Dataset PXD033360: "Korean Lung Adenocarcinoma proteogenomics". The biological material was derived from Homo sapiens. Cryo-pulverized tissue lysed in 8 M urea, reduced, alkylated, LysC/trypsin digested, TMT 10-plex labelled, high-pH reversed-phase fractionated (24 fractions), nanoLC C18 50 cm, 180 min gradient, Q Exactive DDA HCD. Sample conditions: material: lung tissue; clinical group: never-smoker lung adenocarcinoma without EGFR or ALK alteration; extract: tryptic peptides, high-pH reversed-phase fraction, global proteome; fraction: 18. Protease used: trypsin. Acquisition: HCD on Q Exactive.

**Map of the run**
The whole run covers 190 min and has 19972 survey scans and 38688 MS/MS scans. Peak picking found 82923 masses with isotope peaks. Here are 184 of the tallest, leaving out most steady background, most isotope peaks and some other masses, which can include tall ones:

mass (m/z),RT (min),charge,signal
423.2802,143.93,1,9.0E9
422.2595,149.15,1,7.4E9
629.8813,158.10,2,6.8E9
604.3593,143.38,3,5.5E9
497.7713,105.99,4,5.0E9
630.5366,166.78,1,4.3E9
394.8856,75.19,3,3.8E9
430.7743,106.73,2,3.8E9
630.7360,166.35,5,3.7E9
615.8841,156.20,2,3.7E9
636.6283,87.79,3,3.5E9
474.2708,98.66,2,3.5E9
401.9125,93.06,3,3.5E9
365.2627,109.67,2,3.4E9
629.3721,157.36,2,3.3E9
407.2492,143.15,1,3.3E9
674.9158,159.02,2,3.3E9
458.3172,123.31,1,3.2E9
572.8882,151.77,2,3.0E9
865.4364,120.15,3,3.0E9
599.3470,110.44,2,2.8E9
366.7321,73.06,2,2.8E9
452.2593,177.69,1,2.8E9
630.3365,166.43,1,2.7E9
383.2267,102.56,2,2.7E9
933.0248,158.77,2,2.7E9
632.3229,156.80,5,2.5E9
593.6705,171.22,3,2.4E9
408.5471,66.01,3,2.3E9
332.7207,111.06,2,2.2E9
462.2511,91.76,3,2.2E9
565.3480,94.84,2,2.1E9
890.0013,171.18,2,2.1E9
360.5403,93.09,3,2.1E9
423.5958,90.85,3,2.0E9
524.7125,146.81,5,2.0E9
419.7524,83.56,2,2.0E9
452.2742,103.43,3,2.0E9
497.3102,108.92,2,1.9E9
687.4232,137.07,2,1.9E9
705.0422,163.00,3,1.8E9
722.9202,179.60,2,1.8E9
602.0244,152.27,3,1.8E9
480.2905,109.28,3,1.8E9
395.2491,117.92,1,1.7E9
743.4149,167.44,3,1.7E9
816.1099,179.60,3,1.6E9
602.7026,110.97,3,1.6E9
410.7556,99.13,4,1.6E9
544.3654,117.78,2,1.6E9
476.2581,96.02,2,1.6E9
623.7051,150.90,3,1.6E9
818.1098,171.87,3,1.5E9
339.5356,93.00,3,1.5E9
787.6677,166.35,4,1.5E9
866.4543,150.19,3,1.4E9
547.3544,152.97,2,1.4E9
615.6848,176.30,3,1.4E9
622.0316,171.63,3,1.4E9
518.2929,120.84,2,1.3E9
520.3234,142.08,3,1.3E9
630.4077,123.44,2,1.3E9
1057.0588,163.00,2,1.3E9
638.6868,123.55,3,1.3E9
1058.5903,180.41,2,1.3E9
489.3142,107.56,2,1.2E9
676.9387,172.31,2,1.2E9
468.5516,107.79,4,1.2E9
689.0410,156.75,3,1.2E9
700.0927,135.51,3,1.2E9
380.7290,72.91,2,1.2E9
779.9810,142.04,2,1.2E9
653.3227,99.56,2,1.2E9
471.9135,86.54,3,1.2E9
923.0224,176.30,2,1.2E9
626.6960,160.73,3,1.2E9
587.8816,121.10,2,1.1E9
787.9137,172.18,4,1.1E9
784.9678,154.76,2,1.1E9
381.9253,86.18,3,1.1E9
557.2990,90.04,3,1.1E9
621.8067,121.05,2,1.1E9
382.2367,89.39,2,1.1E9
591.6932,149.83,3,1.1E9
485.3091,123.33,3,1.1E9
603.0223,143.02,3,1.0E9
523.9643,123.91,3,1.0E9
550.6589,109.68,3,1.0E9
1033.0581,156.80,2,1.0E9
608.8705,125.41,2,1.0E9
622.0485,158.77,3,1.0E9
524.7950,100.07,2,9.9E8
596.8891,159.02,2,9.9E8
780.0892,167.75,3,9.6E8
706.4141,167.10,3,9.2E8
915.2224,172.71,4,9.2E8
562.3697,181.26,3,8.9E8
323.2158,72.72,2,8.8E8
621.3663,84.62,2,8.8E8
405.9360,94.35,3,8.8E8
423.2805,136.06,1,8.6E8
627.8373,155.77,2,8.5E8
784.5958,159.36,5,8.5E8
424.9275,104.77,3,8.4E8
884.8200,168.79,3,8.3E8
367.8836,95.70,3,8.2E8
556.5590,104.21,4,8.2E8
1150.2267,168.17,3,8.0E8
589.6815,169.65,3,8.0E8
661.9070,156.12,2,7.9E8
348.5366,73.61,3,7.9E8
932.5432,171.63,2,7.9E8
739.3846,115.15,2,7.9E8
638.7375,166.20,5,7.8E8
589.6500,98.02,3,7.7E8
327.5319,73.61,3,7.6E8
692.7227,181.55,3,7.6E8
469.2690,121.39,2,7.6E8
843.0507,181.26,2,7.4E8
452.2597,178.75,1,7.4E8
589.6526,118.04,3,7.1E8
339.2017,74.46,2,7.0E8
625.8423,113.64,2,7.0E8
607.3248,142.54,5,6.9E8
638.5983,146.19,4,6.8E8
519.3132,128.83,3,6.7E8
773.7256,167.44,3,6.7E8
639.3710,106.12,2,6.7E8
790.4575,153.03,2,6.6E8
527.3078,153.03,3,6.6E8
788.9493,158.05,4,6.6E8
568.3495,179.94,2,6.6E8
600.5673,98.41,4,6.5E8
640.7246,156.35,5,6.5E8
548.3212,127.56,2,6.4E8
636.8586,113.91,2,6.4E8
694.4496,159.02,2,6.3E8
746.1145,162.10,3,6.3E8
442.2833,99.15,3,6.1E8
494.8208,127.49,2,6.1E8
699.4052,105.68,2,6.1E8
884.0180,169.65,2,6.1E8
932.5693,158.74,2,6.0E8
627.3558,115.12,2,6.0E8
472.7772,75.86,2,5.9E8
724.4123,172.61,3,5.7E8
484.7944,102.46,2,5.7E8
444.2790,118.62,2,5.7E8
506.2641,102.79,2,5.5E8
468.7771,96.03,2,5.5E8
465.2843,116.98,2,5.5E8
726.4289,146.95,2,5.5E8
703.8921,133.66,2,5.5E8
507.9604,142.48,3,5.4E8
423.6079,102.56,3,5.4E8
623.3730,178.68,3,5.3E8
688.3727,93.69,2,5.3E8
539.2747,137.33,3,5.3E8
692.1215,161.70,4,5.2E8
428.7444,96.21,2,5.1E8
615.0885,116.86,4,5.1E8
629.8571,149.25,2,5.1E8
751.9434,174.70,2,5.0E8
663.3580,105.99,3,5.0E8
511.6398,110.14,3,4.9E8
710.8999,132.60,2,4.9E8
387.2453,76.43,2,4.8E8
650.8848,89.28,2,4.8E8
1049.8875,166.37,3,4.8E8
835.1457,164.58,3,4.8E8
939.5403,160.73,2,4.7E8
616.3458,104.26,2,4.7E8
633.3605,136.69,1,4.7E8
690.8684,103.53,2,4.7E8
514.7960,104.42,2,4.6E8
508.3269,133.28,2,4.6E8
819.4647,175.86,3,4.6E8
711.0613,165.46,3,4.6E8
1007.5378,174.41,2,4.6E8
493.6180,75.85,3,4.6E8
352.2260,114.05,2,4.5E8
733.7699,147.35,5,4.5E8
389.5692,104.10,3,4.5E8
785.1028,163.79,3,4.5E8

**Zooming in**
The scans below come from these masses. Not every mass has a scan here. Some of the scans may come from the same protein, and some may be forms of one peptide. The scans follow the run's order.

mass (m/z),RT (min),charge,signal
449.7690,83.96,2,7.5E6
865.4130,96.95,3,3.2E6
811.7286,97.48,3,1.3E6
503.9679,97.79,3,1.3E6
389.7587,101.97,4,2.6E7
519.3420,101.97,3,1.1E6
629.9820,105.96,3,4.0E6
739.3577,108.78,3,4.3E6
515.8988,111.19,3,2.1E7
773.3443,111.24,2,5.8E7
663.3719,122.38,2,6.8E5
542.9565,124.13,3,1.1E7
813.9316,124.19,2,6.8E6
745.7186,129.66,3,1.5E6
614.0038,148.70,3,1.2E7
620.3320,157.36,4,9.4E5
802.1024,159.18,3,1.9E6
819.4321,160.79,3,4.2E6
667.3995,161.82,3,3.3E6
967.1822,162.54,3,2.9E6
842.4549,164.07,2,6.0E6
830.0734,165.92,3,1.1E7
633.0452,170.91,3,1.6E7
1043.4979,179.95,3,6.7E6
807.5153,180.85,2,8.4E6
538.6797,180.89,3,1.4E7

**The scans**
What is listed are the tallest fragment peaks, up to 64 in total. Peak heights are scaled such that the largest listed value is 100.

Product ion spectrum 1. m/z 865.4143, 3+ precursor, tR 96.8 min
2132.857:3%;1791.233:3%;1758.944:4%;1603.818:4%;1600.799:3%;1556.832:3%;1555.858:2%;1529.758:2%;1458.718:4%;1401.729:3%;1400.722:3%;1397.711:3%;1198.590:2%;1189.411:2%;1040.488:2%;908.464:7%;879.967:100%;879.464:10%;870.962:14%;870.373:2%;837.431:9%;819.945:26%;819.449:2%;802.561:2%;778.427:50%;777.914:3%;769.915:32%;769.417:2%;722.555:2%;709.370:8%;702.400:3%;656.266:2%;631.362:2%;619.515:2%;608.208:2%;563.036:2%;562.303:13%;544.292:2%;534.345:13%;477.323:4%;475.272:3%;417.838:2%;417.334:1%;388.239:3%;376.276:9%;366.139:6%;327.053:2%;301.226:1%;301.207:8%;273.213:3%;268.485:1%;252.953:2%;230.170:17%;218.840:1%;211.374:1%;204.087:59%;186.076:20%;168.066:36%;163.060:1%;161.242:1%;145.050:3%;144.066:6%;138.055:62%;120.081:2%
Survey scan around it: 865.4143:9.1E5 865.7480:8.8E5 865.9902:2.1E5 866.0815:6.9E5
Peak annotations: y1 = 376.276, y2 = 477.323, y3 = 534.345, b1 = 301.207, b2 = 388.239, b3 = 475.272, b4 = 562.303, b5 = 709.370, b6 = 837.431, b7 = 908.464, y4-NH3 = 631.362, y5-NH3 = 702.400, b4-H2O = 544.292, a1 = 273.213, HexNAc fragment = 138.055, HexNAc fragment = 144.066, HexNAc-2H2O = 168.066, HexNAc-H2O = 186.076, HexNAc = 204.087, HexHexNAc = 366.139, Y0²⁺ = 778.427, Y1²⁺ = 879.967, Y0 = 1555.858, immonium F = 120.081, intact tag = 230.170
Top candidate: (+229.16)-ASSSFQANGTK(+229.16) carrying about 1038 Da of N-glycan of unsettled composition, probability 90%
From: Napsin-A (NAPSA, O96009)

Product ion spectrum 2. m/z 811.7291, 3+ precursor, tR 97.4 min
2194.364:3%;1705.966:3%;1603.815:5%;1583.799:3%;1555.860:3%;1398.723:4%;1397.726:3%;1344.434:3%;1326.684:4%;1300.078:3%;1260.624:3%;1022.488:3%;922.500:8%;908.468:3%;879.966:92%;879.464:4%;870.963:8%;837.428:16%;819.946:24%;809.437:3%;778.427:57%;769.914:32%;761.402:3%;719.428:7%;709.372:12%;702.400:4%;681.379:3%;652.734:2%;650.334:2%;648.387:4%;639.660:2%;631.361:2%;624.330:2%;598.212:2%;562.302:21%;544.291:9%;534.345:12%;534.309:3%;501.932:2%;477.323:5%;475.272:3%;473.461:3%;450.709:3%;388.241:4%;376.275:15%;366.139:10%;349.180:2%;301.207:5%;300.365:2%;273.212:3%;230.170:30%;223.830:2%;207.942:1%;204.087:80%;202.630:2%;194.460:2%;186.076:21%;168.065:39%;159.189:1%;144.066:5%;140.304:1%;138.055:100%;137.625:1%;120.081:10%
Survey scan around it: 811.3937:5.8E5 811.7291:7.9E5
Peak annotations: y1 = 376.275, y2 = 477.323, y3 = 534.345, y4 = 648.387, y5 = 719.428, b1 = 301.207, b2 = 388.241, b3 = 475.272, b4 = 562.302, b5 = 709.372, b6 = 837.428, b7 = 908.468, y4-NH3 = 631.361, y5-NH3 = 702.400, b4-H2O = 544.291, a1 = 273.212, a4 = 534.309, a5 = 681.379, a6 = 809.437, HexNAc fragment = 138.055, HexNAc fragment = 144.066, HexNAc-2H2O = 168.065, HexNAc-H2O = 186.076, HexNAc = 204.087, HexHexNAc = 366.139, Y0²⁺ = 778.427, Y1²⁺ = 879.966, Y0 = 1555.860, immonium F = 120.081, intact tag = 230.170
Top candidate: (+229.16)-ASSSFQANGTK(+229.16) plus an N-glycan near 876 Da; its composition is open, taking the precursor as the M+1 isotope peak, probability 90%
From: Napsin-A (NAPSA, O96009)

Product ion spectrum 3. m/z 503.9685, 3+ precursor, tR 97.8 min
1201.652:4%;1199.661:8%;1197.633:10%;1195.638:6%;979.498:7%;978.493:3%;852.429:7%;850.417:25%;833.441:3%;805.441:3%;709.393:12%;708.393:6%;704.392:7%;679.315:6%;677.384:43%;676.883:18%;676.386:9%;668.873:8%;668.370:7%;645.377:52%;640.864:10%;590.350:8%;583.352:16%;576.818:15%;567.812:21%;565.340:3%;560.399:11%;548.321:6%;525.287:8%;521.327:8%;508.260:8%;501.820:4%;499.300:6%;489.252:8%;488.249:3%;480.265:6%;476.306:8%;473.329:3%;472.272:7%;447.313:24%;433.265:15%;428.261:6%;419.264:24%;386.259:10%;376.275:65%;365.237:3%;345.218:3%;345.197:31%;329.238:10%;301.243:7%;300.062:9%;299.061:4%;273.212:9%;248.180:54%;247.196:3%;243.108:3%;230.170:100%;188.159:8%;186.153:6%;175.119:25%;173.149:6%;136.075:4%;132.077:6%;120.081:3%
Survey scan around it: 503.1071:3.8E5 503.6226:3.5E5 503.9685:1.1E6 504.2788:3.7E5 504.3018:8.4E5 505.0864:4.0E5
Peak annotations: y1 = 376.275, y3 = 548.321, y4 = 645.377, y5²⁺ = 501.820, y6²⁺ = 583.352, b1 = 345.197, b2 = 508.260, b3²⁺ = 433.265, b6²⁺ = 567.812, a2 = 480.265, immonium Y = 136.075, intact tag = 230.170
Top candidate: (+229.16)-DYK(+229.16)PGDK(+229.16), probability 98%
From: Unconventional myosin-Va (MYO5A, Q9Y4I1)

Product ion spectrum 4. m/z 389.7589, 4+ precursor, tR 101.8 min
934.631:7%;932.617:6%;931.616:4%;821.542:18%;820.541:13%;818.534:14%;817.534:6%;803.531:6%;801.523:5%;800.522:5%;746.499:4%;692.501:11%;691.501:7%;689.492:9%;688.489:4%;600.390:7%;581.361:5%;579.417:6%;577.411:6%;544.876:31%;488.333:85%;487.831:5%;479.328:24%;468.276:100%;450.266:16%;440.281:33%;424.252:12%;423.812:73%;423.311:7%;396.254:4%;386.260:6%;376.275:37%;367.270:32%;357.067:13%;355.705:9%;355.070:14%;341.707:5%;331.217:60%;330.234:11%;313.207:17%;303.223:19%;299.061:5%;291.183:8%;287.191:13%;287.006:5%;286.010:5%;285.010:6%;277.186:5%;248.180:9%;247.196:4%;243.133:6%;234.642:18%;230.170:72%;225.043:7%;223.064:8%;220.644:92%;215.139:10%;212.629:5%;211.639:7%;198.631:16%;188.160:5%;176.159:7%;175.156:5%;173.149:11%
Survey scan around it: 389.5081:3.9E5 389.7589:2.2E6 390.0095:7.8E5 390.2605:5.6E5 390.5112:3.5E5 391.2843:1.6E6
Peak annotations: y1 = 376.275, y2²⁺ = 367.270, y3²⁺ = 423.812, y4²⁺ = 488.333, y5²⁺ = 544.876, b1 = 331.217, b2 = 468.276, b2²⁺ = 234.642, b3 = 581.361, b3²⁺ = 291.183, b4²⁺ = 355.705, y4-H2O²⁺ = 479.328, b2-H2O = 450.266, a1 = 303.223, a2 = 440.281, int. LE-CO = 215.139, int. LE = 243.133, int. ELK(+229.16) = 600.390, intact tag = 230.170
Top candidate: (+229.16)-THLELK(+229.16)K(+229.16), probability 99%
From: Allograft inflammatory factor 1 (AIF1, P55008)

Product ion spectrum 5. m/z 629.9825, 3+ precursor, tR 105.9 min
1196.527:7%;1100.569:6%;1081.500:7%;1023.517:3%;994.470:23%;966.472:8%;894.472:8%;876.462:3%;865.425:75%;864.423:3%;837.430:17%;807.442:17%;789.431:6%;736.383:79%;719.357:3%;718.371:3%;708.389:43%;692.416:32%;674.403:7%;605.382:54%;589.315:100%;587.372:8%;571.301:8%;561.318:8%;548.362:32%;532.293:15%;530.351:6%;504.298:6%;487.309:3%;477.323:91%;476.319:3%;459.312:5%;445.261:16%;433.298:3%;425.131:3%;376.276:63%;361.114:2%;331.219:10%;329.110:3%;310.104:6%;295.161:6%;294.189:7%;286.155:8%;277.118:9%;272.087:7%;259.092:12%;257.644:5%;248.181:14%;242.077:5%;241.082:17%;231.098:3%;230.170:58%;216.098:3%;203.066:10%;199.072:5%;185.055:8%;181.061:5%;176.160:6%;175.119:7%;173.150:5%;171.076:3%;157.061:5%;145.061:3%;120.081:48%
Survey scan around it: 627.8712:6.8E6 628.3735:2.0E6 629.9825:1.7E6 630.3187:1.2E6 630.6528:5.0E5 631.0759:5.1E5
Peak annotations: y1 = 376.276, y2 = 477.323, y3 = 548.362, y4 = 605.382, y5 = 692.416, y6 = 807.442, y7 = 894.472, y8 = 1023.517, b1 = 331.219, b2 = 445.261, b3 = 532.293, b4 = 589.315, b5 = 736.383, b6 = 865.425, b7 = 994.470, b8 = 1081.500, b9 = 1196.527, y2-H2O = 459.312, y3-H2O = 530.351, y4-H2O = 587.372, y4-H2O²⁺ = 294.189, y5-H2O = 674.403, y6-H2O = 789.431, y7-H2O = 876.462, b4-H2O = 571.301, b5-H2O = 718.371, b5-NH3 = 719.357, a3 = 504.298, a4 = 561.318, a5 = 708.389, a6 = 837.430, a7 = 966.472, int. SG = 145.061, int. SD-H2O = 185.055, int. SD = 203.066, int. SGA = 216.098, int. EE-CO = 231.098, int. EE-H2O = 241.082, int. EE = 259.092, int. FE = 277.118, immonium F = 120.081, intact tag = 230.170
Top candidate: (+229.16)-TNSGFEESDSGATK(+229.16), probability 99%
From: Serine/threonine-protein phosphatase 6 regulatory ankyrin repeat subunit B (ANKRD44, Q8N8A2)

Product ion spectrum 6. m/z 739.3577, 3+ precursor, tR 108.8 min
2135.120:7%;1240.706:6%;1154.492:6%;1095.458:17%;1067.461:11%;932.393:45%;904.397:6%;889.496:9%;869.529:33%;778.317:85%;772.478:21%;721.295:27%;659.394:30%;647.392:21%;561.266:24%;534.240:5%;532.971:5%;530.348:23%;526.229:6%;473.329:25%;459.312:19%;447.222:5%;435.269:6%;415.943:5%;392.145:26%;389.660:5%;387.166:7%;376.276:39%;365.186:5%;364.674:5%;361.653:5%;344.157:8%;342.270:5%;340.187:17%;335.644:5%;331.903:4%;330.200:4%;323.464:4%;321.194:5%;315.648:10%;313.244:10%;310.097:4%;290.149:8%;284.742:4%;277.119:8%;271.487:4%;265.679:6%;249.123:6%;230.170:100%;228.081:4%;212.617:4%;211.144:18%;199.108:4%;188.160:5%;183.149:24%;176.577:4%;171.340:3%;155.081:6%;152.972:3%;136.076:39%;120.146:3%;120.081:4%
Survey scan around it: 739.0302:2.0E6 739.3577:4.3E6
Peak annotations: y1 = 376.276, b2 = 447.222, b3 = 561.266, b4 = 721.295, b5 = 778.317, b7 = 932.393, b8 = 1095.458, y2-CH4SO = 459.312, y3-CH4SO = 530.348, y4-CH4SO = 659.394, y5-CH4SO = 772.478, y6-CH4SO = 869.529, a7 = 904.397, a8 = 1067.461, int. PLE = 340.187, immonium Y = 136.076, intact tag = 230.170
Top candidate: (+229.16)-C(+57.02)GNC(+57.02)GPGYSTPLEAM(+15.99)K(+229.16), probability 90%
From: Methanethiol oxidase (SELENBP1, Q13228)

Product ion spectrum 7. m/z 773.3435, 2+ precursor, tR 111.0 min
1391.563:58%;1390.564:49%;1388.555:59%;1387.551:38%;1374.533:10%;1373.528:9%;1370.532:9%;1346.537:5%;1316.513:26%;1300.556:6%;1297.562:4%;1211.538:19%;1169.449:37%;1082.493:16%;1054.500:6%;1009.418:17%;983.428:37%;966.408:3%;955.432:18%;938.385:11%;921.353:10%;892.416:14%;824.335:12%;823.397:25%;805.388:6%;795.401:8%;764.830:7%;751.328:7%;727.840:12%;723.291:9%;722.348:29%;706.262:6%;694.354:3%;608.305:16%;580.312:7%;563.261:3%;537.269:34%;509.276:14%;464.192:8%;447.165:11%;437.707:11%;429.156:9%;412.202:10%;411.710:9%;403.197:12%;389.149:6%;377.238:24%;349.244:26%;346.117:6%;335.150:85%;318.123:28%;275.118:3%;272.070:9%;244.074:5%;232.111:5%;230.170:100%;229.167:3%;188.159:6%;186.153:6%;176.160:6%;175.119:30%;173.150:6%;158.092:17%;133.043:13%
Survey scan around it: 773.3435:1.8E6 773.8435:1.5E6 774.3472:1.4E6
Peak annotations: y1 = 175.119, y2 = 335.150, y3 = 464.192, y4 = 563.261, y5 = 723.291, y6 = 824.335, y7 = 938.385, y8 = 1009.418, y9 = 1169.449, b1 = 377.238, b2 = 537.269, b3 = 608.305, b4 = 722.348, b5 = 823.397, b6 = 983.428, b7 = 1082.493, b8 = 1211.538, y1-NH3 = 158.092, y2-NH3 = 318.123, y3-NH3 = 447.165, y5-NH3 = 706.262, y7-NH3 = 921.353, b5-H2O = 805.388, b6-NH3 = 966.408, a1 = 349.244, a2 = 509.276, a3 = 580.312, a4 = 694.354, a5 = 795.401, a6 = 955.432, a7 = 1054.500, precursor-NH3²⁺ = 764.830, int. C(+57.02)AN = 346.117, int. C(+57.02)VE = 389.149, immonium C(cam) = 133.043, intact tag = 230.170
Top candidate: (+229.16)-FC(+57.02)ANTC(+57.02)VEC(+57.02)R, probability 99%
From: Four and a half LIM domains protein 1 (FHL1, Q13642)

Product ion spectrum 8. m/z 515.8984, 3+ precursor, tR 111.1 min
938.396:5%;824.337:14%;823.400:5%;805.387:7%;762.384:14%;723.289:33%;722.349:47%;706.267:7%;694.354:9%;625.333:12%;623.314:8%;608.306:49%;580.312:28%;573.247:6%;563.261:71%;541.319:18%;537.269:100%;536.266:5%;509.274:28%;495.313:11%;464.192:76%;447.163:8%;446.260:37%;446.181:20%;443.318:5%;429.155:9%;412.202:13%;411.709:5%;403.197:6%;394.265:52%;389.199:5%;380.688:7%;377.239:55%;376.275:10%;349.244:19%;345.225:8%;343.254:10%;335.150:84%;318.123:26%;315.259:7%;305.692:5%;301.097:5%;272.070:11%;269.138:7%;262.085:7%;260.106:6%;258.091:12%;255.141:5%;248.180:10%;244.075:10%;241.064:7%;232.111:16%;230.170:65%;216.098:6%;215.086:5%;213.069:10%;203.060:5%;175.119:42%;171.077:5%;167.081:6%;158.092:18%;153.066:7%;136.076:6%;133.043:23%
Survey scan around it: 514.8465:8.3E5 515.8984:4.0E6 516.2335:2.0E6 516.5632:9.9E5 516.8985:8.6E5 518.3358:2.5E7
The same neutral mass as scan 7, in a different charge state and at about the same time. Shared peaks include that scan's b4, b5, y1, y2, y3, y4, y5 and y6.
Peak annotations: y1 = 175.119, y2 = 335.150, y3 = 464.192, y4 = 563.261, y5 = 723.289, y6 = 824.337, b1 = 377.239, b2 = 537.269, b3 = 608.306, b4 = 722.349, b5 = 823.400, y1-NH3 = 158.092, y2-NH3 = 318.123, y3-H2O = 446.181, y3-NH3 = 447.163, y5-NH3 = 706.267, b5-H2O = 805.387, a1 = 349.244, a2 = 509.274, a3 = 580.312, a4 = 694.354, int. NT = 216.098, int. C(+57.02)V-CO = 232.111, int. TC(+57.02)-H2O = 244.075, int. C(+57.02)V = 260.106, int. TC(+57.02) = 262.085, immonium C(cam) = 133.043, intact tag = 230.170
Top candidate: (+229.16)-FC(+57.02)ANTC(+57.02)VEC(+57.02)R, probability 99%
From: Four and a half LIM domains protein 1 (FHL1, Q13642)

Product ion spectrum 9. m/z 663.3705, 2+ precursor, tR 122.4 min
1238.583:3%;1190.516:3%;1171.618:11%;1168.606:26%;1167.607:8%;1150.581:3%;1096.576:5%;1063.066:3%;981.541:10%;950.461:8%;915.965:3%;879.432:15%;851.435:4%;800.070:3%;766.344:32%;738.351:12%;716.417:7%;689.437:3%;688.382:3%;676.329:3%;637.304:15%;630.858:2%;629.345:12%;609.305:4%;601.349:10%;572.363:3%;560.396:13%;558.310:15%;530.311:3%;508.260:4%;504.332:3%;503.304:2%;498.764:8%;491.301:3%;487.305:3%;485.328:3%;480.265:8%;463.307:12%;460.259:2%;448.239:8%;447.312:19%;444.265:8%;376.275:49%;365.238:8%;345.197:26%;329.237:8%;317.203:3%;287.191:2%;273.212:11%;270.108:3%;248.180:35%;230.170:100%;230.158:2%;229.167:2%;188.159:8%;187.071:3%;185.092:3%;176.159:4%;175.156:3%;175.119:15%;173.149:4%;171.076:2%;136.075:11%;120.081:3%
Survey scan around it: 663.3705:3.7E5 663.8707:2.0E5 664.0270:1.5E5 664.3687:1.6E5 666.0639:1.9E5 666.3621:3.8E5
Peak annotations: y1 = 376.275, y2 = 447.312, y3 = 560.396, y4 = 689.437, y6 = 981.541, b1 = 345.197, b2 = 508.260, b3 = 637.304, b4 = 766.344, b5 = 879.432, b6 = 950.461, a1 = 317.203, a2 = 480.265, a3 = 609.305, a4 = 738.351, a5 = 851.435, immonium Y = 136.075, intact tag = 230.170
Top candidate: (+229.16)-N(+0.98)YEEIAK(+229.16), probability 99%
From: Transmembrane emp24 domain-containing protein 10 (TMED10, P49755)

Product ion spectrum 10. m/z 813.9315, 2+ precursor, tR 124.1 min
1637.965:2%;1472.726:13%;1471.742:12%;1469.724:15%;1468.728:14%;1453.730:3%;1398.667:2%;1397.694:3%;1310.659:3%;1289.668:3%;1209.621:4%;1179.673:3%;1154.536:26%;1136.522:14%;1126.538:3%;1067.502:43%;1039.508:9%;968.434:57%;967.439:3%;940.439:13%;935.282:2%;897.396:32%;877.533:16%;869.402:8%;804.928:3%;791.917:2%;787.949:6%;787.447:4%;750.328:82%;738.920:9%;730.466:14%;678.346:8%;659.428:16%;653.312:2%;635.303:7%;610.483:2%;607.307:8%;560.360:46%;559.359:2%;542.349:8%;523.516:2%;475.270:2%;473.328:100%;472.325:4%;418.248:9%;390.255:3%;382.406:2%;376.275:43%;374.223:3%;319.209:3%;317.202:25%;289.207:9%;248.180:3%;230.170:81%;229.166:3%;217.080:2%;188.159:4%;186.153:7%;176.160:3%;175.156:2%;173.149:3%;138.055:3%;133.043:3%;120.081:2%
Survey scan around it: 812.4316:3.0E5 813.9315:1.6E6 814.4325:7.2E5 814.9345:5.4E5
Peak annotations: y1 = 376.275, y2 = 473.328, y3 = 560.360, y4 = 659.428, y5 = 730.466, y6 = 877.533, y9 = 1209.621, y10 = 1310.659, b1 = 317.202, b2 = 418.248, b3 = 475.270, b4 = 635.303, b5 = 750.328, b6 = 897.396, b7 = 968.434, b8 = 1067.502, b9 = 1154.536, y3-H2O = 542.349, b9-H2O = 1136.522, a1 = 289.207, a2 = 390.255, a4 = 607.307, a6 = 869.402, a7 = 940.439, a8 = 1039.508, a9 = 1126.538, precursor-H2O²⁺ = 804.928, immonium F = 120.081, immonium C(cam) = 133.043, intact tag = 230.170
Top candidate: (+229.16)-STGC(+57.02)DFAVSPK(+229.16), probability 99%
From: Succinyl-CoA:3-ketoacid coenzyme A transferase 1, mitochondrial (OXCT1, P55809)

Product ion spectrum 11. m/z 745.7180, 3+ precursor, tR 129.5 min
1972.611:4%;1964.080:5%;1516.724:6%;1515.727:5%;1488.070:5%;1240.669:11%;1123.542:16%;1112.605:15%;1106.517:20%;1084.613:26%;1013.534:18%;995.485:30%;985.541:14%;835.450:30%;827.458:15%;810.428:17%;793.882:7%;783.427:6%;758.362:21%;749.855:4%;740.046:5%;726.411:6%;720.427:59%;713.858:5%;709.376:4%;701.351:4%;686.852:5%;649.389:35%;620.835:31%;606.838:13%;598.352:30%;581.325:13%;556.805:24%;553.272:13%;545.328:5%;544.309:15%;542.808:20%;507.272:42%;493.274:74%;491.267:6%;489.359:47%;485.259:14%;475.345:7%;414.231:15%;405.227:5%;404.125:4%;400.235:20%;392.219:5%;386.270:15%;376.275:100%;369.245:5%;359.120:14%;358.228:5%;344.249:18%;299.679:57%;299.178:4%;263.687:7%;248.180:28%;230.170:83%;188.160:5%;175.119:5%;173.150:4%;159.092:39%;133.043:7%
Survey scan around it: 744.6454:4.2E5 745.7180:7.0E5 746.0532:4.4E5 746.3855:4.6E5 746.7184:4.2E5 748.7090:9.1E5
Peak annotations: y1 = 376.275, y2 = 489.359, y3 = 649.389, y4 = 720.427, y5 = 835.450, y6 = 995.485, y7 = 1123.542, b1 = 386.270, b3 = 598.352, b3²⁺ = 299.679, b4 = 726.411, b5 = 827.458, b5²⁺ = 414.231, b6 = 1013.534, b6²⁺ = 507.272, b7 = 1112.605, b7²⁺ = 556.805, b8 = 1240.669, b8²⁺ = 620.835, b10 = 1515.727, b10²⁺ = 758.362, b11²⁺ = 793.882, y7-NH3 = 1106.517, y7-H2O²⁺ = 553.272, b3-NH3 = 581.325, b4-NH3 = 709.376, b5-NH3 = 810.428, b5-H2O²⁺ = 405.227, b10-NH3²⁺ = 749.855, a6 = 985.541, a7 = 1084.613, precursor-NH3³⁺ = 740.046, int. QC(+57.02)D = 404.125, immonium C(cam) = 133.043, immonium W = 159.092, intact tag = 230.170, b10 iso1 = 1516.724
Top candidate: (+229.16)-RPDQTWVQC(+57.02)DAC(+57.02)LK(+229.16), probability 99%
From: MORC family CW-type zinc finger protein 3 (MORC3, Q14149)

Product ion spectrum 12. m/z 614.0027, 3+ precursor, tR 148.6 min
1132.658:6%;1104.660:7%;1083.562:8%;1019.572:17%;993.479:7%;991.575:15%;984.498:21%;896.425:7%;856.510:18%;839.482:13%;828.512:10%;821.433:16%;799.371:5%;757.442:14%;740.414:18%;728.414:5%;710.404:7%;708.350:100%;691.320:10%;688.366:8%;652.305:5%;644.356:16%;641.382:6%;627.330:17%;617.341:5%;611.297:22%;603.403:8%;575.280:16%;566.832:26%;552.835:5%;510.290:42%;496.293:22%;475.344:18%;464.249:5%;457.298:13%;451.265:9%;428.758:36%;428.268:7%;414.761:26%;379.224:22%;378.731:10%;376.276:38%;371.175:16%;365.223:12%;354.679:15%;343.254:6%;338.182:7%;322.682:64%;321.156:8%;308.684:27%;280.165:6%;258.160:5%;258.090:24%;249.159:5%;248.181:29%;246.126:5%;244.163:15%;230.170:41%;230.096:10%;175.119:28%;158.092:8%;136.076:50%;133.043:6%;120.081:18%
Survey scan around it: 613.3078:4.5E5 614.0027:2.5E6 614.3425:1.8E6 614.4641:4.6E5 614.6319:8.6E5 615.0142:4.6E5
Peak annotations: y1 = 175.119, y2 = 338.182, y3 = 451.265, y4 = 611.297, y5 = 708.350, y5²⁺ = 354.679, y6 = 821.433, y7 = 984.498, y8 = 1083.562, b2²⁺ = 258.160, b3 = 644.356, b3²⁺ = 322.682, b4 = 757.442, b4²⁺ = 379.224, b5 = 856.510, b5²⁺ = 428.758, b6 = 1019.572, b6²⁺ = 510.290, b7 = 1132.658, b7²⁺ = 566.832, y1-NH3 = 158.092, y2-NH3 = 321.156, y5-NH3 = 691.320, b3-NH3 = 627.330, b4-NH3 = 740.414, b5-NH3 = 839.482, a5 = 828.512, a6 = 991.575, a7 = 1104.660, int. PC(+57.02)-CO = 230.096, int. PC(+57.02) = 258.090, int. LPC(+57.02) = 371.175, immonium C(cam) = 133.043, immonium Y = 136.076, intact tag = 230.170
Top candidate: (+229.16)-REEIVYLPC(+57.02)IYR, probability 99%
From: Methanethiol oxidase (SELENBP1, Q13228)

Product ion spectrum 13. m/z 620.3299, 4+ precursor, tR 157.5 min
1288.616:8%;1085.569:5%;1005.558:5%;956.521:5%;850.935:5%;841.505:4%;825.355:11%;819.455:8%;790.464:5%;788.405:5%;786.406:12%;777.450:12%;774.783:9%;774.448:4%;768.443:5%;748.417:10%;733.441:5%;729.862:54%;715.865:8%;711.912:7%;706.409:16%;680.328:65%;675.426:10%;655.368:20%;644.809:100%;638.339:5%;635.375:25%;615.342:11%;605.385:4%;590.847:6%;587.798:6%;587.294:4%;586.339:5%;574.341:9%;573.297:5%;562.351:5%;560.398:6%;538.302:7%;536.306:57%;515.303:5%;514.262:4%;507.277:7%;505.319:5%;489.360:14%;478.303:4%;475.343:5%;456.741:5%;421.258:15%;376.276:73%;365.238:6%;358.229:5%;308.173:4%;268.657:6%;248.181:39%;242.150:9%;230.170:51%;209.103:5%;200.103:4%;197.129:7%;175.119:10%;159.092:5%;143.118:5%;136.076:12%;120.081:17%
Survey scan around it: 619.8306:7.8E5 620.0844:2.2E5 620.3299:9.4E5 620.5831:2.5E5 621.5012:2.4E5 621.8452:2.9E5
Peak annotations: y1 = 376.276, y2 = 536.306, y2²⁺ = 268.657, y3 = 635.375, y4 = 706.409, y5 = 777.450, b3 = 615.342, b3²⁺ = 308.173, b6²⁺ = 456.741, b9²⁺ = 587.294, b10 = 1288.616, b10²⁺ = 644.809, b11²⁺ = 680.328, b12²⁺ = 729.862, b13²⁺ = 786.406, y9-NH3²⁺ = 586.339, b2-NH3²⁺ = 242.150, int. QA = 200.103, immonium F = 120.081, intact tag = 230.170, b9²⁺ iso1 = 587.798
Top candidate: (+229.16)-NRDAPEGGFDAVLQAAVC(+57.02)K(+229.16) at M+2, probability 80% / (+229.16)-NRDAPEGGFDAVLQ(+0.98)AAVC(+57.02)K(+229.16) at M+1, probability 20%
A deamidated peptide is hard to tell from a heavier isotope of the unmodified one.
From: Integrin beta-5 (ITGB5, P18084)

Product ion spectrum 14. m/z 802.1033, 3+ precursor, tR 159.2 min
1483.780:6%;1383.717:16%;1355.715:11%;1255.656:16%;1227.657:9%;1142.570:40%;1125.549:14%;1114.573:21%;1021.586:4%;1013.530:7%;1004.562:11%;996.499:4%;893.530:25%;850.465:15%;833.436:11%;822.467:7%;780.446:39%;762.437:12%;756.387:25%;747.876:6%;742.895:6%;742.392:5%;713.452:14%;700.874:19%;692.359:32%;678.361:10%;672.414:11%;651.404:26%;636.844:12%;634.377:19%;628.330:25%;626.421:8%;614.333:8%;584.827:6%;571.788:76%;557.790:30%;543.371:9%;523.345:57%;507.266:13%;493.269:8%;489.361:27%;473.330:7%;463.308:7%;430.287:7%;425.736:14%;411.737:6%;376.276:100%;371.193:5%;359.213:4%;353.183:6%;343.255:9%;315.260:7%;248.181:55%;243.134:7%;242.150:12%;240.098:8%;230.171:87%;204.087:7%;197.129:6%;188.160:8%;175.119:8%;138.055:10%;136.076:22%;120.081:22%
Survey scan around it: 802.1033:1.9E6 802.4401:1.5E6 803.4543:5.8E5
Peak annotations: y1 = 376.276, y2 = 523.345, y3 = 651.404, y4 = 780.446, y5 = 893.530, y6 = 1021.586, b5 = 850.465, b5²⁺ = 425.736, b6 = 1013.530, b6²⁺ = 507.266, b7 = 1142.570, b7²⁺ = 571.788, b8 = 1255.656, b8²⁺ = 628.330, b9 = 1383.717, b9²⁺ = 692.359, b10²⁺ = 756.387, y3-NH3 = 634.377, y4-H2O = 762.437, y6-NH3 = 1004.562, b5-NH3 = 833.436, b6-NH3 = 996.499, b7-NH3 = 1125.549, b10-NH3²⁺ = 747.876, a5 = 822.467, a7 = 1114.573, a8 = 1227.657, a9 = 1355.715, int. LQ = 242.150, int. EL = 243.134, int. ELQ-H2O = 353.183, int. ELQ = 371.193, immonium F = 120.081, immonium Y = 136.076, intact tag = 230.171
Top candidate: (+229.16)-RFSTEYELQQLEQFK(+229.16), probability 99%
From: Aminopeptidase N (ANPEP, P15144)

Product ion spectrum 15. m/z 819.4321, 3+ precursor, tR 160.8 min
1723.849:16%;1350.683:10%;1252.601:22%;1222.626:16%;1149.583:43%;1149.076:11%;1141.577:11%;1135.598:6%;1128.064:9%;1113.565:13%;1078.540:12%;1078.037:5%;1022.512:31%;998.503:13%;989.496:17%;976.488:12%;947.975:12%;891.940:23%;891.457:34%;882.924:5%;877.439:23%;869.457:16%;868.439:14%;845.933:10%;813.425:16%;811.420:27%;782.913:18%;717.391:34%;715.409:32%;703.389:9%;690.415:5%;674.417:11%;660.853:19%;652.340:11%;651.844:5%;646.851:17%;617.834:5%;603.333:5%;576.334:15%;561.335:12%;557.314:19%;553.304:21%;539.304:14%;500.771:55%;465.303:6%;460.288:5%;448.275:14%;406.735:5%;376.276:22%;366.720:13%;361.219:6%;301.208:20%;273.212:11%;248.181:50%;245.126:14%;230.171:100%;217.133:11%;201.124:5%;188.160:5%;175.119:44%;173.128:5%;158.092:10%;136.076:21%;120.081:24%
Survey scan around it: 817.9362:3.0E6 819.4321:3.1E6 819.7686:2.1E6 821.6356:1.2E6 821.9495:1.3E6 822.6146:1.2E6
Peak annotations: y1 = 175.119, y3 = 361.219, y4 = 460.288, y5 = 561.335, y6 = 674.417, y9 = 1022.512, y10 = 1135.598, y11 = 1222.626, y12 = 1350.683, y15 = 1723.849, y18²⁺ = 1078.037, b1 = 301.208, b2 = 448.275, b3 = 576.334, b4²⁺ = 366.720, b7²⁺ = 553.304, b9²⁺ = 660.853, b10²⁺ = 717.391, b11²⁺ = 782.913, b12²⁺ = 811.420, b14²⁺ = 947.975, b15²⁺ = 998.503, y1-NH3 = 158.092, y2-NH3 = 245.126, b4-NH3 = 715.409, b5-NH3²⁺ = 406.735, b9-H2O²⁺ = 651.844, b9-NH3²⁺ = 652.340, b13-NH3²⁺ = 882.924, b15-H2O²⁺ = 989.496, a1 = 273.212, precursor-NH3³⁺ = 813.425, int. SL-CO = 173.128, int. SL = 201.124, immonium F = 120.081, intact tag = 230.171, y18²⁺ iso1 = 1078.540
Top candidate: (+229.16)-AFQRPFEQSLMGC(+57.02)LTVVSR at M+1, probability 99%
From: Zinc finger MIZ domain-containing protein 1 (ZMIZ1, Q9ULJ6)

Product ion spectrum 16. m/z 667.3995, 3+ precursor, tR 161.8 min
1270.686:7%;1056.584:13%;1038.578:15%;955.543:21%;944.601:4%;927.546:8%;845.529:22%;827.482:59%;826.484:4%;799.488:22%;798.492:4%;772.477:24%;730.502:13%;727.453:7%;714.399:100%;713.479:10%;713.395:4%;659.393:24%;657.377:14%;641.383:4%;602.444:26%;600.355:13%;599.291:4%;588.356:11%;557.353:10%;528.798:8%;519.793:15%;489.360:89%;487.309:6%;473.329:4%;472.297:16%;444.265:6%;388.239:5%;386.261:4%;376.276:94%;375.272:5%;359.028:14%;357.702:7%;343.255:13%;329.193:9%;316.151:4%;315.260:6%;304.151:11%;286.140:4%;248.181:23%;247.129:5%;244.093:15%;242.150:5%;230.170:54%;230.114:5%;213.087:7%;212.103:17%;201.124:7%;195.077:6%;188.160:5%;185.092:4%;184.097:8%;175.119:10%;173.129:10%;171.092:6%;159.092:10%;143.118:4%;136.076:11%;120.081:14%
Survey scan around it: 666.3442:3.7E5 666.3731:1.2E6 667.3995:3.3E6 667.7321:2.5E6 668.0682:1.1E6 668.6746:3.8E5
Peak annotations: y1 = 376.276, y2 = 489.360, y3 = 602.444, y4 = 730.502, y5 = 845.529, y6 = 944.601, b1 = 343.255, b2 = 472.297, b3 = 600.355, b4 = 657.377, b5 = 714.399, b6 = 827.482, b7 = 955.543, b8 = 1056.584, b10 = 1270.686, y4-NH3 = 713.479, b8-H2O = 1038.578, a1 = 315.260, a6 = 799.488, a7 = 927.546, int. TV-CO = 173.129, int. TV = 201.124, int. QT-H2O = 212.103, int. QT = 230.114, int. IQ = 242.150, int. DQ = 244.093, int. TVD = 316.151, intact tag = 230.170
Top candidate: (+229.16)-IEQGGIQTVDQLIK(+229.16), probability 99%
From: Programmed cell death 6-interacting protein (PDCD6IP, Q8WUM4)

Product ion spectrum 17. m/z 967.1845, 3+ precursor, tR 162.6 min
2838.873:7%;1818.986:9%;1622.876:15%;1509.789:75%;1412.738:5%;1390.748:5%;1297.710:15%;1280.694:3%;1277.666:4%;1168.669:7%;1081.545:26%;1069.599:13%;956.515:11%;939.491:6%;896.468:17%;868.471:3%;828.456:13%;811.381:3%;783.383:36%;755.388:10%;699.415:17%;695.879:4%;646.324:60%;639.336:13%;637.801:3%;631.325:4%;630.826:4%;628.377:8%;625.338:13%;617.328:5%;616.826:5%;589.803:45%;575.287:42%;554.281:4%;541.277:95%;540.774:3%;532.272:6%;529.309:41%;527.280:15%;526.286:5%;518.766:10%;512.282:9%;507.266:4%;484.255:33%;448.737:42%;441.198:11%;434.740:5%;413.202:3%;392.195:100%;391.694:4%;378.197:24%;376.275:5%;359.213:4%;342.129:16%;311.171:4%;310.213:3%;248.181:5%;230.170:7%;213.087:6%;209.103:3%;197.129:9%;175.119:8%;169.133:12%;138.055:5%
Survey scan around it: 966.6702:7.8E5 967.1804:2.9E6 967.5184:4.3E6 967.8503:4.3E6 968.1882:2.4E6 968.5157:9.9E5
Peak annotations: y1 = 175.119, y5 = 529.309, y6 = 628.377, y7 = 699.415, y8 = 828.456, y9 = 956.515, y10 = 1069.599, y11 = 1168.669, y12 = 1297.710, y13 = 1412.738, y14 = 1509.789, y15 = 1622.876, y17 = 1818.986, b1 = 359.213, b3 = 575.287, b4 = 646.324, b5 = 783.383, b5²⁺ = 392.195, b6 = 896.468, b6²⁺ = 448.737, b7²⁺ = 484.255, b8 = 1081.545, b8²⁺ = 541.277, b9²⁺ = 589.803, b10 = 1277.666, b10²⁺ = 639.336, b11 = 1390.748, b11²⁺ = 695.879, y5-NH3 = 512.282, y9-NH3 = 939.491, y12-NH3 = 1280.694, b8-H2O²⁺ = 532.272, b10-NH3²⁺ = 630.826, a5 = 755.388, a6 = 868.471, int. PV-CO = 169.133, int. PV = 197.129, int. AH = 209.103, int. PD = 213.087, int. PVL = 310.213, int. NPV = 311.171, int. PDE = 342.129, int. PDEV = 441.198, int. PDEVL = 554.281, intact tag = 230.170, b10-NH3²⁺ iso1 = 631.325
Top candidate: (+229.16)-ETDAHLANPVLPDEVLQEAVPGSIR, probability 99%
From: General transcription and DNA repair factor IIH helicase subunit XPD (ERCC2, P18074)

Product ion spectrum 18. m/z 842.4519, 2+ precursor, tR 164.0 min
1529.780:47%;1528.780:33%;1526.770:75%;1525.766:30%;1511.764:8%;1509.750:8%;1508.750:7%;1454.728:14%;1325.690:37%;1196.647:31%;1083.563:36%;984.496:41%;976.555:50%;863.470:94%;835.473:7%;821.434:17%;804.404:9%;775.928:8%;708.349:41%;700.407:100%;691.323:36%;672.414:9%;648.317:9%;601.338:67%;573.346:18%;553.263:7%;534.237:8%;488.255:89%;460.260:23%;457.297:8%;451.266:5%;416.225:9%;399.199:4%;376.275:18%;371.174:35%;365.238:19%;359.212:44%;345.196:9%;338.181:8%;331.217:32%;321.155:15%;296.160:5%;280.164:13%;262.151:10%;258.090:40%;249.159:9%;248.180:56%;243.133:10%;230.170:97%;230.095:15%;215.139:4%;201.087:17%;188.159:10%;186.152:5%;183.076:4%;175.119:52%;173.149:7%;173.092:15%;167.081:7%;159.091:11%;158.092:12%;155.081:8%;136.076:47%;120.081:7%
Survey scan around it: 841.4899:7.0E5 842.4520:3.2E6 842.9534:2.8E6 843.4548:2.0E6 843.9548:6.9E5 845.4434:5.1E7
Compared with scan 12, this peptide measures about 156.10 Da lighter. Shared peaks include scan 12's y1, y2, y3, y5, y6, y7 and y8. Shifted by that mass: that scan's b3 to 488.255 (b2 here), b4 to 601.338 (b3 here), b5 to 700.407 (b4 here), b6 to 863.470 (b5 here), b7 to 976.555 (b6 here).
Peak annotations: y1 = 175.119, y2 = 338.181, y3 = 451.266, y5 = 708.349, y6 = 821.434, y7 = 984.496, y8 = 1083.563, y9 = 1196.647, y10 = 1325.690, b1 = 359.212, b2 = 488.255, b3 = 601.338, b4 = 700.407, b5 = 863.470, b6 = 976.555, y1-NH3 = 158.092, y2-NH3 = 321.155, y5-NH3 = 691.323, y6-NH3 = 804.404, a1 = 331.217, a2 = 460.260, a3 = 573.346, a4 = 672.414, a5 = 835.473, int. EI-CO = 215.139, int. PC(+57.02)-CO = 230.095, int. EI = 243.133, int. PC(+57.02) = 258.090, int. LPC(+57.02) = 371.174, int. YLPC(+57.02) = 534.237, immonium Y = 136.076, intact tag = 230.170
Top candidate: (+229.16)-EEIVYLPC(+57.02)IYR, probability 99%
From: Methanethiol oxidase (SELENBP1, Q13228)

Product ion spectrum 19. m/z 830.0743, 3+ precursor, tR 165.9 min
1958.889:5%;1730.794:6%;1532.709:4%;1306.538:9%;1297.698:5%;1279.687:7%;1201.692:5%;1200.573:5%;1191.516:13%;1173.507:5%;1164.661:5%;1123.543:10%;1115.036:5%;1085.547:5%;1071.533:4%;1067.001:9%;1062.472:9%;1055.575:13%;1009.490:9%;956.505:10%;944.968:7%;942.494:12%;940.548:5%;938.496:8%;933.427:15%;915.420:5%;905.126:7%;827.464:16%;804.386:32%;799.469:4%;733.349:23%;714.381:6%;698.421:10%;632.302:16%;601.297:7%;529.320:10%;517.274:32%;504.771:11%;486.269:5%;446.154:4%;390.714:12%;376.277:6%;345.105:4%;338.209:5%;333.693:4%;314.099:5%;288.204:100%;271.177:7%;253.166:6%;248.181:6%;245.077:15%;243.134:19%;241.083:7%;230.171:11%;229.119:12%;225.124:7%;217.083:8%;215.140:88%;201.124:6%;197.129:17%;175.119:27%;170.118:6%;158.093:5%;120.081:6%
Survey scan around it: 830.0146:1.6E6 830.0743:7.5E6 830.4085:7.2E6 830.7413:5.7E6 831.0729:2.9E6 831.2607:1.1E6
Peak annotations: y1 = 175.119, y2 = 288.204, y4 = 517.274, y5 = 632.302, y6 = 733.349, y7 = 804.386, y8 = 933.427, y9 = 1062.472, y10 = 1191.516, y11 = 1306.538, y13 = 1532.709, y16²⁺ = 944.968, y17²⁺ = 1009.490, y18²⁺ = 1067.001, y19²⁺ = 1123.543, b2 = 243.134, b8 = 956.505, b11 = 1297.698, y1-NH3 = 158.093, y2-NH3 = 271.177, y8-H2O = 915.420, y10-H2O = 1173.507, y19-NH3²⁺ = 1115.036, b2-H2O = 225.124, b3-H2O = 338.209, b8-H2O = 938.496, b10-H2O = 1164.661, b11-H2O = 1279.687, a2 = 215.140, int. SL = 201.124, int. ES = 217.083, int. LD = 229.119, int. DE = 245.077, int. DND = 345.105, int. TDND = 446.154, int. ESLR = 486.269
Top candidate: EILDESLRLLDEEEATDNDLR, probability 99%
From: Programmed cell death 6-interacting protein (PDCD6IP, Q8WUM4)

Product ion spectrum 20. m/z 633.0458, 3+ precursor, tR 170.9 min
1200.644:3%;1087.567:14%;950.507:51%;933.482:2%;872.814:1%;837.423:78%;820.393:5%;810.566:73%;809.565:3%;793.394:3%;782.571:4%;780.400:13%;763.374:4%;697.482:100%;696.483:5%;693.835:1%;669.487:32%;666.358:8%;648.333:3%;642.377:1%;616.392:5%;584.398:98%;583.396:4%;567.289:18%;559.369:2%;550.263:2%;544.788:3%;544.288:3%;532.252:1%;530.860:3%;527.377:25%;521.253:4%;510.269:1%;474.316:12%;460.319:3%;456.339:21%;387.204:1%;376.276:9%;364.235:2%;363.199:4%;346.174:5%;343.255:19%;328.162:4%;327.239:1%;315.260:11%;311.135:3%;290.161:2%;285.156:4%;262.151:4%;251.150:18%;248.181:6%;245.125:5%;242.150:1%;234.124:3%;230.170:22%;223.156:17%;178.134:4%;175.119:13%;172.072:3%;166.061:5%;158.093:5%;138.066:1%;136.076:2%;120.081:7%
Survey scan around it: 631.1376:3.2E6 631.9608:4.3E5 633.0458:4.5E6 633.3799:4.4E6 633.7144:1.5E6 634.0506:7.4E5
Peak annotations: y1 = 175.119, y2 = 262.151, y3 = 363.199, y4 = 510.269, y5 = 567.289, y6 = 666.358, y7 = 780.400, y8 = 837.423, y9 = 950.507, y10 = 1087.567, y10²⁺ = 544.288, y11 = 1200.644, b1 = 343.255, b2 = 456.339, b3 = 527.377, b4 = 584.398, b5 = 697.482, b6 = 810.566, b7²⁺ = 474.316, b8²⁺ = 530.860, b9²⁺ = 559.369, b10²⁺ = 616.392, y1-NH3 = 158.093, y2-NH3 = 245.125, y3-NH3 = 346.174, y5-NH3 = 550.263, y7-NH3 = 763.374, y8-NH3 = 820.393, y9-NH3 = 933.482, a1 = 315.260, a5 = 669.487, a6 = 782.571, int. GN = 172.072, int. LH-CO = 223.156, int. LAG = 242.150, int. LH = 251.150, int. LGN = 285.156, int. GNVG = 328.162, int. ILH = 364.235, immonium F = 120.081, intact tag = 230.170, y10²⁺ iso1 = 544.788
Top candidate: (+229.16)-ILAGILHLGNVGFTSR, probability 99%
From: Unconventional myosin-Va (MYO5A, Q9Y4I1)

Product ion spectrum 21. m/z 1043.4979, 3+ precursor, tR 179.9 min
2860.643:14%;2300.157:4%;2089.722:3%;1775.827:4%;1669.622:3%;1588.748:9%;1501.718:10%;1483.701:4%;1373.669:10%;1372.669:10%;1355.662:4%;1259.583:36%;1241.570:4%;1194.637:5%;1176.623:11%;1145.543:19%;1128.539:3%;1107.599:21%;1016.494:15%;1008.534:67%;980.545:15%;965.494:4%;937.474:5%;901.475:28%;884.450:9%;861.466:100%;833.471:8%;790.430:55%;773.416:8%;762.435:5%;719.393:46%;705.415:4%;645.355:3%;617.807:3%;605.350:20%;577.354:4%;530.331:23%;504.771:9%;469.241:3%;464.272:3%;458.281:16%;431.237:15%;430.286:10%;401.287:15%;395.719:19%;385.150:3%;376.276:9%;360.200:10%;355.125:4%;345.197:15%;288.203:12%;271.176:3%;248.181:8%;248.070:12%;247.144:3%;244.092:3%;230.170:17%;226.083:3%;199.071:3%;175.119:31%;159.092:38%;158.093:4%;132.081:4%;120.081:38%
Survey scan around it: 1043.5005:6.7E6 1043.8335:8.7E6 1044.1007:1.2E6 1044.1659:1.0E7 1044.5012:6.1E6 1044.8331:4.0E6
Peak annotations: y1 = 175.119, y2 = 288.203, y3 = 401.287, y4 = 530.331, y5 = 645.355, y6 = 773.416, y7 = 901.475, y8 = 1016.494, y9 = 1145.543, y10 = 1259.583, y11 = 1372.669, y12 = 1501.718, y13 = 1588.748, b1 = 345.197, b2 = 458.281, b3 = 605.350, b4 = 719.393, b5 = 790.430, b6 = 861.466, b7 = 1008.534, b8 = 1107.599, b9 = 1194.637, y1-NH3 = 158.093, y2-NH3 = 271.176, y7-NH3 = 884.450, y10-H2O = 1241.570, y12-H2O = 1483.701, b9-H2O = 1176.623, a2 = 430.286, a3 = 577.354, a5 = 762.435, a6 = 833.471, a7 = 980.545, int. NE-H2O = 226.083, int. NE = 244.092, int. FV = 247.144, int. SC(+57.02) = 248.070, immonium F = 120.081, immonium W = 159.092, intact tag = 230.170, y11 iso1 = 1373.669
Top candidate: (+229.16)-DLFNAAFVSC(+57.02)WSELNEDQQDELIR, probability 99%
From: Serine/threonine-protein kinase mTOR (MTOR, P42345)

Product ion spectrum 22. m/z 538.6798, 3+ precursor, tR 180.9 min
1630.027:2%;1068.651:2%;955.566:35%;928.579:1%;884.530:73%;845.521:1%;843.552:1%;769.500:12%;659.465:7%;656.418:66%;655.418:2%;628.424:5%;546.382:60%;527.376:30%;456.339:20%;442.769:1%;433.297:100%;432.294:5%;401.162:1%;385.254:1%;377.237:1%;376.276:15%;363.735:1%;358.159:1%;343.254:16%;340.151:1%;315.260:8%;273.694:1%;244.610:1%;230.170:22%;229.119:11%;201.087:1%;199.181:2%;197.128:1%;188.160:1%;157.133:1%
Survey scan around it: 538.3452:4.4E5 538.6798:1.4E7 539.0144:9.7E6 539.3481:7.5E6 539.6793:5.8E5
Peak annotations: y1 = 376.276, y2 = 433.297, y3 = 546.382, y3²⁺ = 273.694, y4 = 659.465, b1 = 343.254, b2 = 456.339, b3 = 527.376, b4 = 656.418, b5 = 769.500, b6 = 884.530, b7 = 955.566, b8 = 1068.651, a1 = 315.260, a4 = 628.424, int. AE = 201.087, int. LD = 229.119, int. ELD-H2O = 340.151, int. ELD = 358.159, intact tag = 230.170
Top candidate: (+229.16)-LLAELDAIIGK(+229.16), probability 99%
From: MORC family CW-type zinc finger protein 3 (MORC3, Q14149)

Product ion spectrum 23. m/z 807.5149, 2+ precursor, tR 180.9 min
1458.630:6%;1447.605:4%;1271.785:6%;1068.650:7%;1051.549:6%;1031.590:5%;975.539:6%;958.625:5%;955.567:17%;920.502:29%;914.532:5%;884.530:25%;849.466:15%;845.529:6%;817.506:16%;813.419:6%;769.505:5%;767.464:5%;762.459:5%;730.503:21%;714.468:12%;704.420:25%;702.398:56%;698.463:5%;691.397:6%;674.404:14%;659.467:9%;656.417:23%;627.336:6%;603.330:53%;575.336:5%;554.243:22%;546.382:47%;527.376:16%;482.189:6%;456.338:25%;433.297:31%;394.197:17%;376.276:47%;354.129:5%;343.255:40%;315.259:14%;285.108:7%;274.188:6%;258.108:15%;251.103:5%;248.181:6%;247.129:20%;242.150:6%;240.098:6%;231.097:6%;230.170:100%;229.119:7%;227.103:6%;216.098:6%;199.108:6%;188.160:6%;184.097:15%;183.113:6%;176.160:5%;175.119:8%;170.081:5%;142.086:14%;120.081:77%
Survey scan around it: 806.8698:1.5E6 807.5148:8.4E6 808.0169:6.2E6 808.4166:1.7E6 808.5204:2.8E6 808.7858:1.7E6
The same neutral mass as scan 22, at another charge and at about the same time. Shared peaks include scan 22's b5, b6, b7, b8, y1, y2, y3 and y4.
Peak annotations: y1 = 376.276, y2 = 433.297, y3 = 546.382, y4 = 659.467, y5 = 730.503, y6 = 845.529, y10 = 1271.785, b1 = 343.255, b2 = 456.338, b3 = 527.376, b4 = 656.417, b5 = 769.505, b6 = 884.530, b7 = 955.567, b8 = 1068.650, a1 = 315.259, intact tag = 230.170
Top candidate: (+229.16)-LLAELDAIIGK(+229.16), probability 99%
From: MORC family CW-type zinc finger protein 3 (MORC3, Q14149)

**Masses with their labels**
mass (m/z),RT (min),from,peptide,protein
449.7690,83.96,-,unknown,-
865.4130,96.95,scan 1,"(+229.16)-ASSSFQANGTK(+229.16) with an N-glycan of about 1038 Da, composition not settled",NAPSA
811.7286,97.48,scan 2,"(+229.16)-ASSSFQANGTK(+229.16) with an N-glycan of about 876 Da, composition not settled, taking the precursor as the M+1 isotope peak",NAPSA
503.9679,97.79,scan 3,(+229.16)-DYK(+229.16)PGDK(+229.16),MYO5A
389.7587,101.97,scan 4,(+229.16)-THLELK(+229.16)K(+229.16),AIF1
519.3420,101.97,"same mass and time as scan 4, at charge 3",(+229.16)-THLELK(+229.16)K(+229.16),AIF1
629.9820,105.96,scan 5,(+229.16)-TNSGFEESDSGATK(+229.16),ANKRD44
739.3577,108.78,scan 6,(+229.16)-C(+57.02)GNC(+57.02)GPGYSTPLEAM(+15.99)K(+229.16),SELENBP1
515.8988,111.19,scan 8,(+229.16)-FC(+57.02)ANTC(+57.02)VEC(+57.02)R,FHL1
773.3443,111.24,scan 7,(+229.16)-FC(+57.02)ANTC(+57.02)VEC(+57.02)R,FHL1
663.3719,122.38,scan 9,(+229.16)-N(+0.98)YEEIAK(+229.16),TMED10
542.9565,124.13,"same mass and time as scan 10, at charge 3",(+229.16)-STGC(+57.02)DFAVSPK(+229.16),OXCT1
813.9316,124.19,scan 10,(+229.16)-STGC(+57.02)DFAVSPK(+229.16),OXCT1
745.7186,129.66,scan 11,(+229.16)-RPDQTWVQC(+57.02)DAC(+57.02)LK(+229.16),MORC3
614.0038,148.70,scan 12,(+229.16)-REEIVYLPC(+57.02)IYR,SELENBP1
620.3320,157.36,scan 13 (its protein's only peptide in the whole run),(+229.16)-NRDAPEGGFDAVLQAAVC(+57.02)K(+229.16) at M+2 (uncertain),ITGB5 (rests on one peptide)
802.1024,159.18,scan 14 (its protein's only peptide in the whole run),(+229.16)-RFSTEYELQQLEQFK(+229.16),ANPEP (rests on one peptide)
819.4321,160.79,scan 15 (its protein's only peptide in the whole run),(+229.16)-AFQRPFEQSLMGC(+57.02)LTVVSR at M+1,ZMIZ1 (rests on one peptide)
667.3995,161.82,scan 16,(+229.16)-IEQGGIQTVDQLIK(+229.16),PDCD6IP
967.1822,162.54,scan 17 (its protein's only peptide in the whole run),(+229.16)-ETDAHLANPVLPDEVLQEAVPGSIR,ERCC2 (rests on one peptide)
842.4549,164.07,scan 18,(+229.16)-EEIVYLPC(+57.02)IYR,SELENBP1
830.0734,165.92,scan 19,EILDESLRLLDEEEATDNDLR,PDCD6IP
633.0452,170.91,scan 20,(+229.16)-ILAGILHLGNVGFTSR,MYO5A
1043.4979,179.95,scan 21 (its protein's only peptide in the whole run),(+229.16)-DLFNAAFVSC(+57.02)WSELNEDQQDELIR,MTOR (rests on one peptide)
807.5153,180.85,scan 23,(+229.16)-LLAELDAIIGK(+229.16),MORC3
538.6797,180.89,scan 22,(+229.16)-LLAELDAIIGK(+229.16),MORC3

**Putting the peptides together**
- Scans 3 and 20: 2 peptides of Unconventional myosin-Va (MYO5A, Q9Y4I1). These scans cover residues 30-36 and 328-343 of its 1855 residues.
- Scans 6, 12 and 18: 3 peptides of Methanethiol oxidase (SELENBP1, Q13228). These scans cover residues 5-20 and 23-34 of its 472 residues.
- Scans 11, 22 and 23: 2 peptides of MORC family CW-type zinc finger protein 3 (MORC3, Q14149). These scans cover residues 181-191 and 405-418 of its 939 residues.
- Scans 16 and 19: 2 peptides of Programmed cell death 6-interacting protein (PDCD6IP, Q8WUM4). These scans cover residues 425-438 and 449-469 of its 868 residues.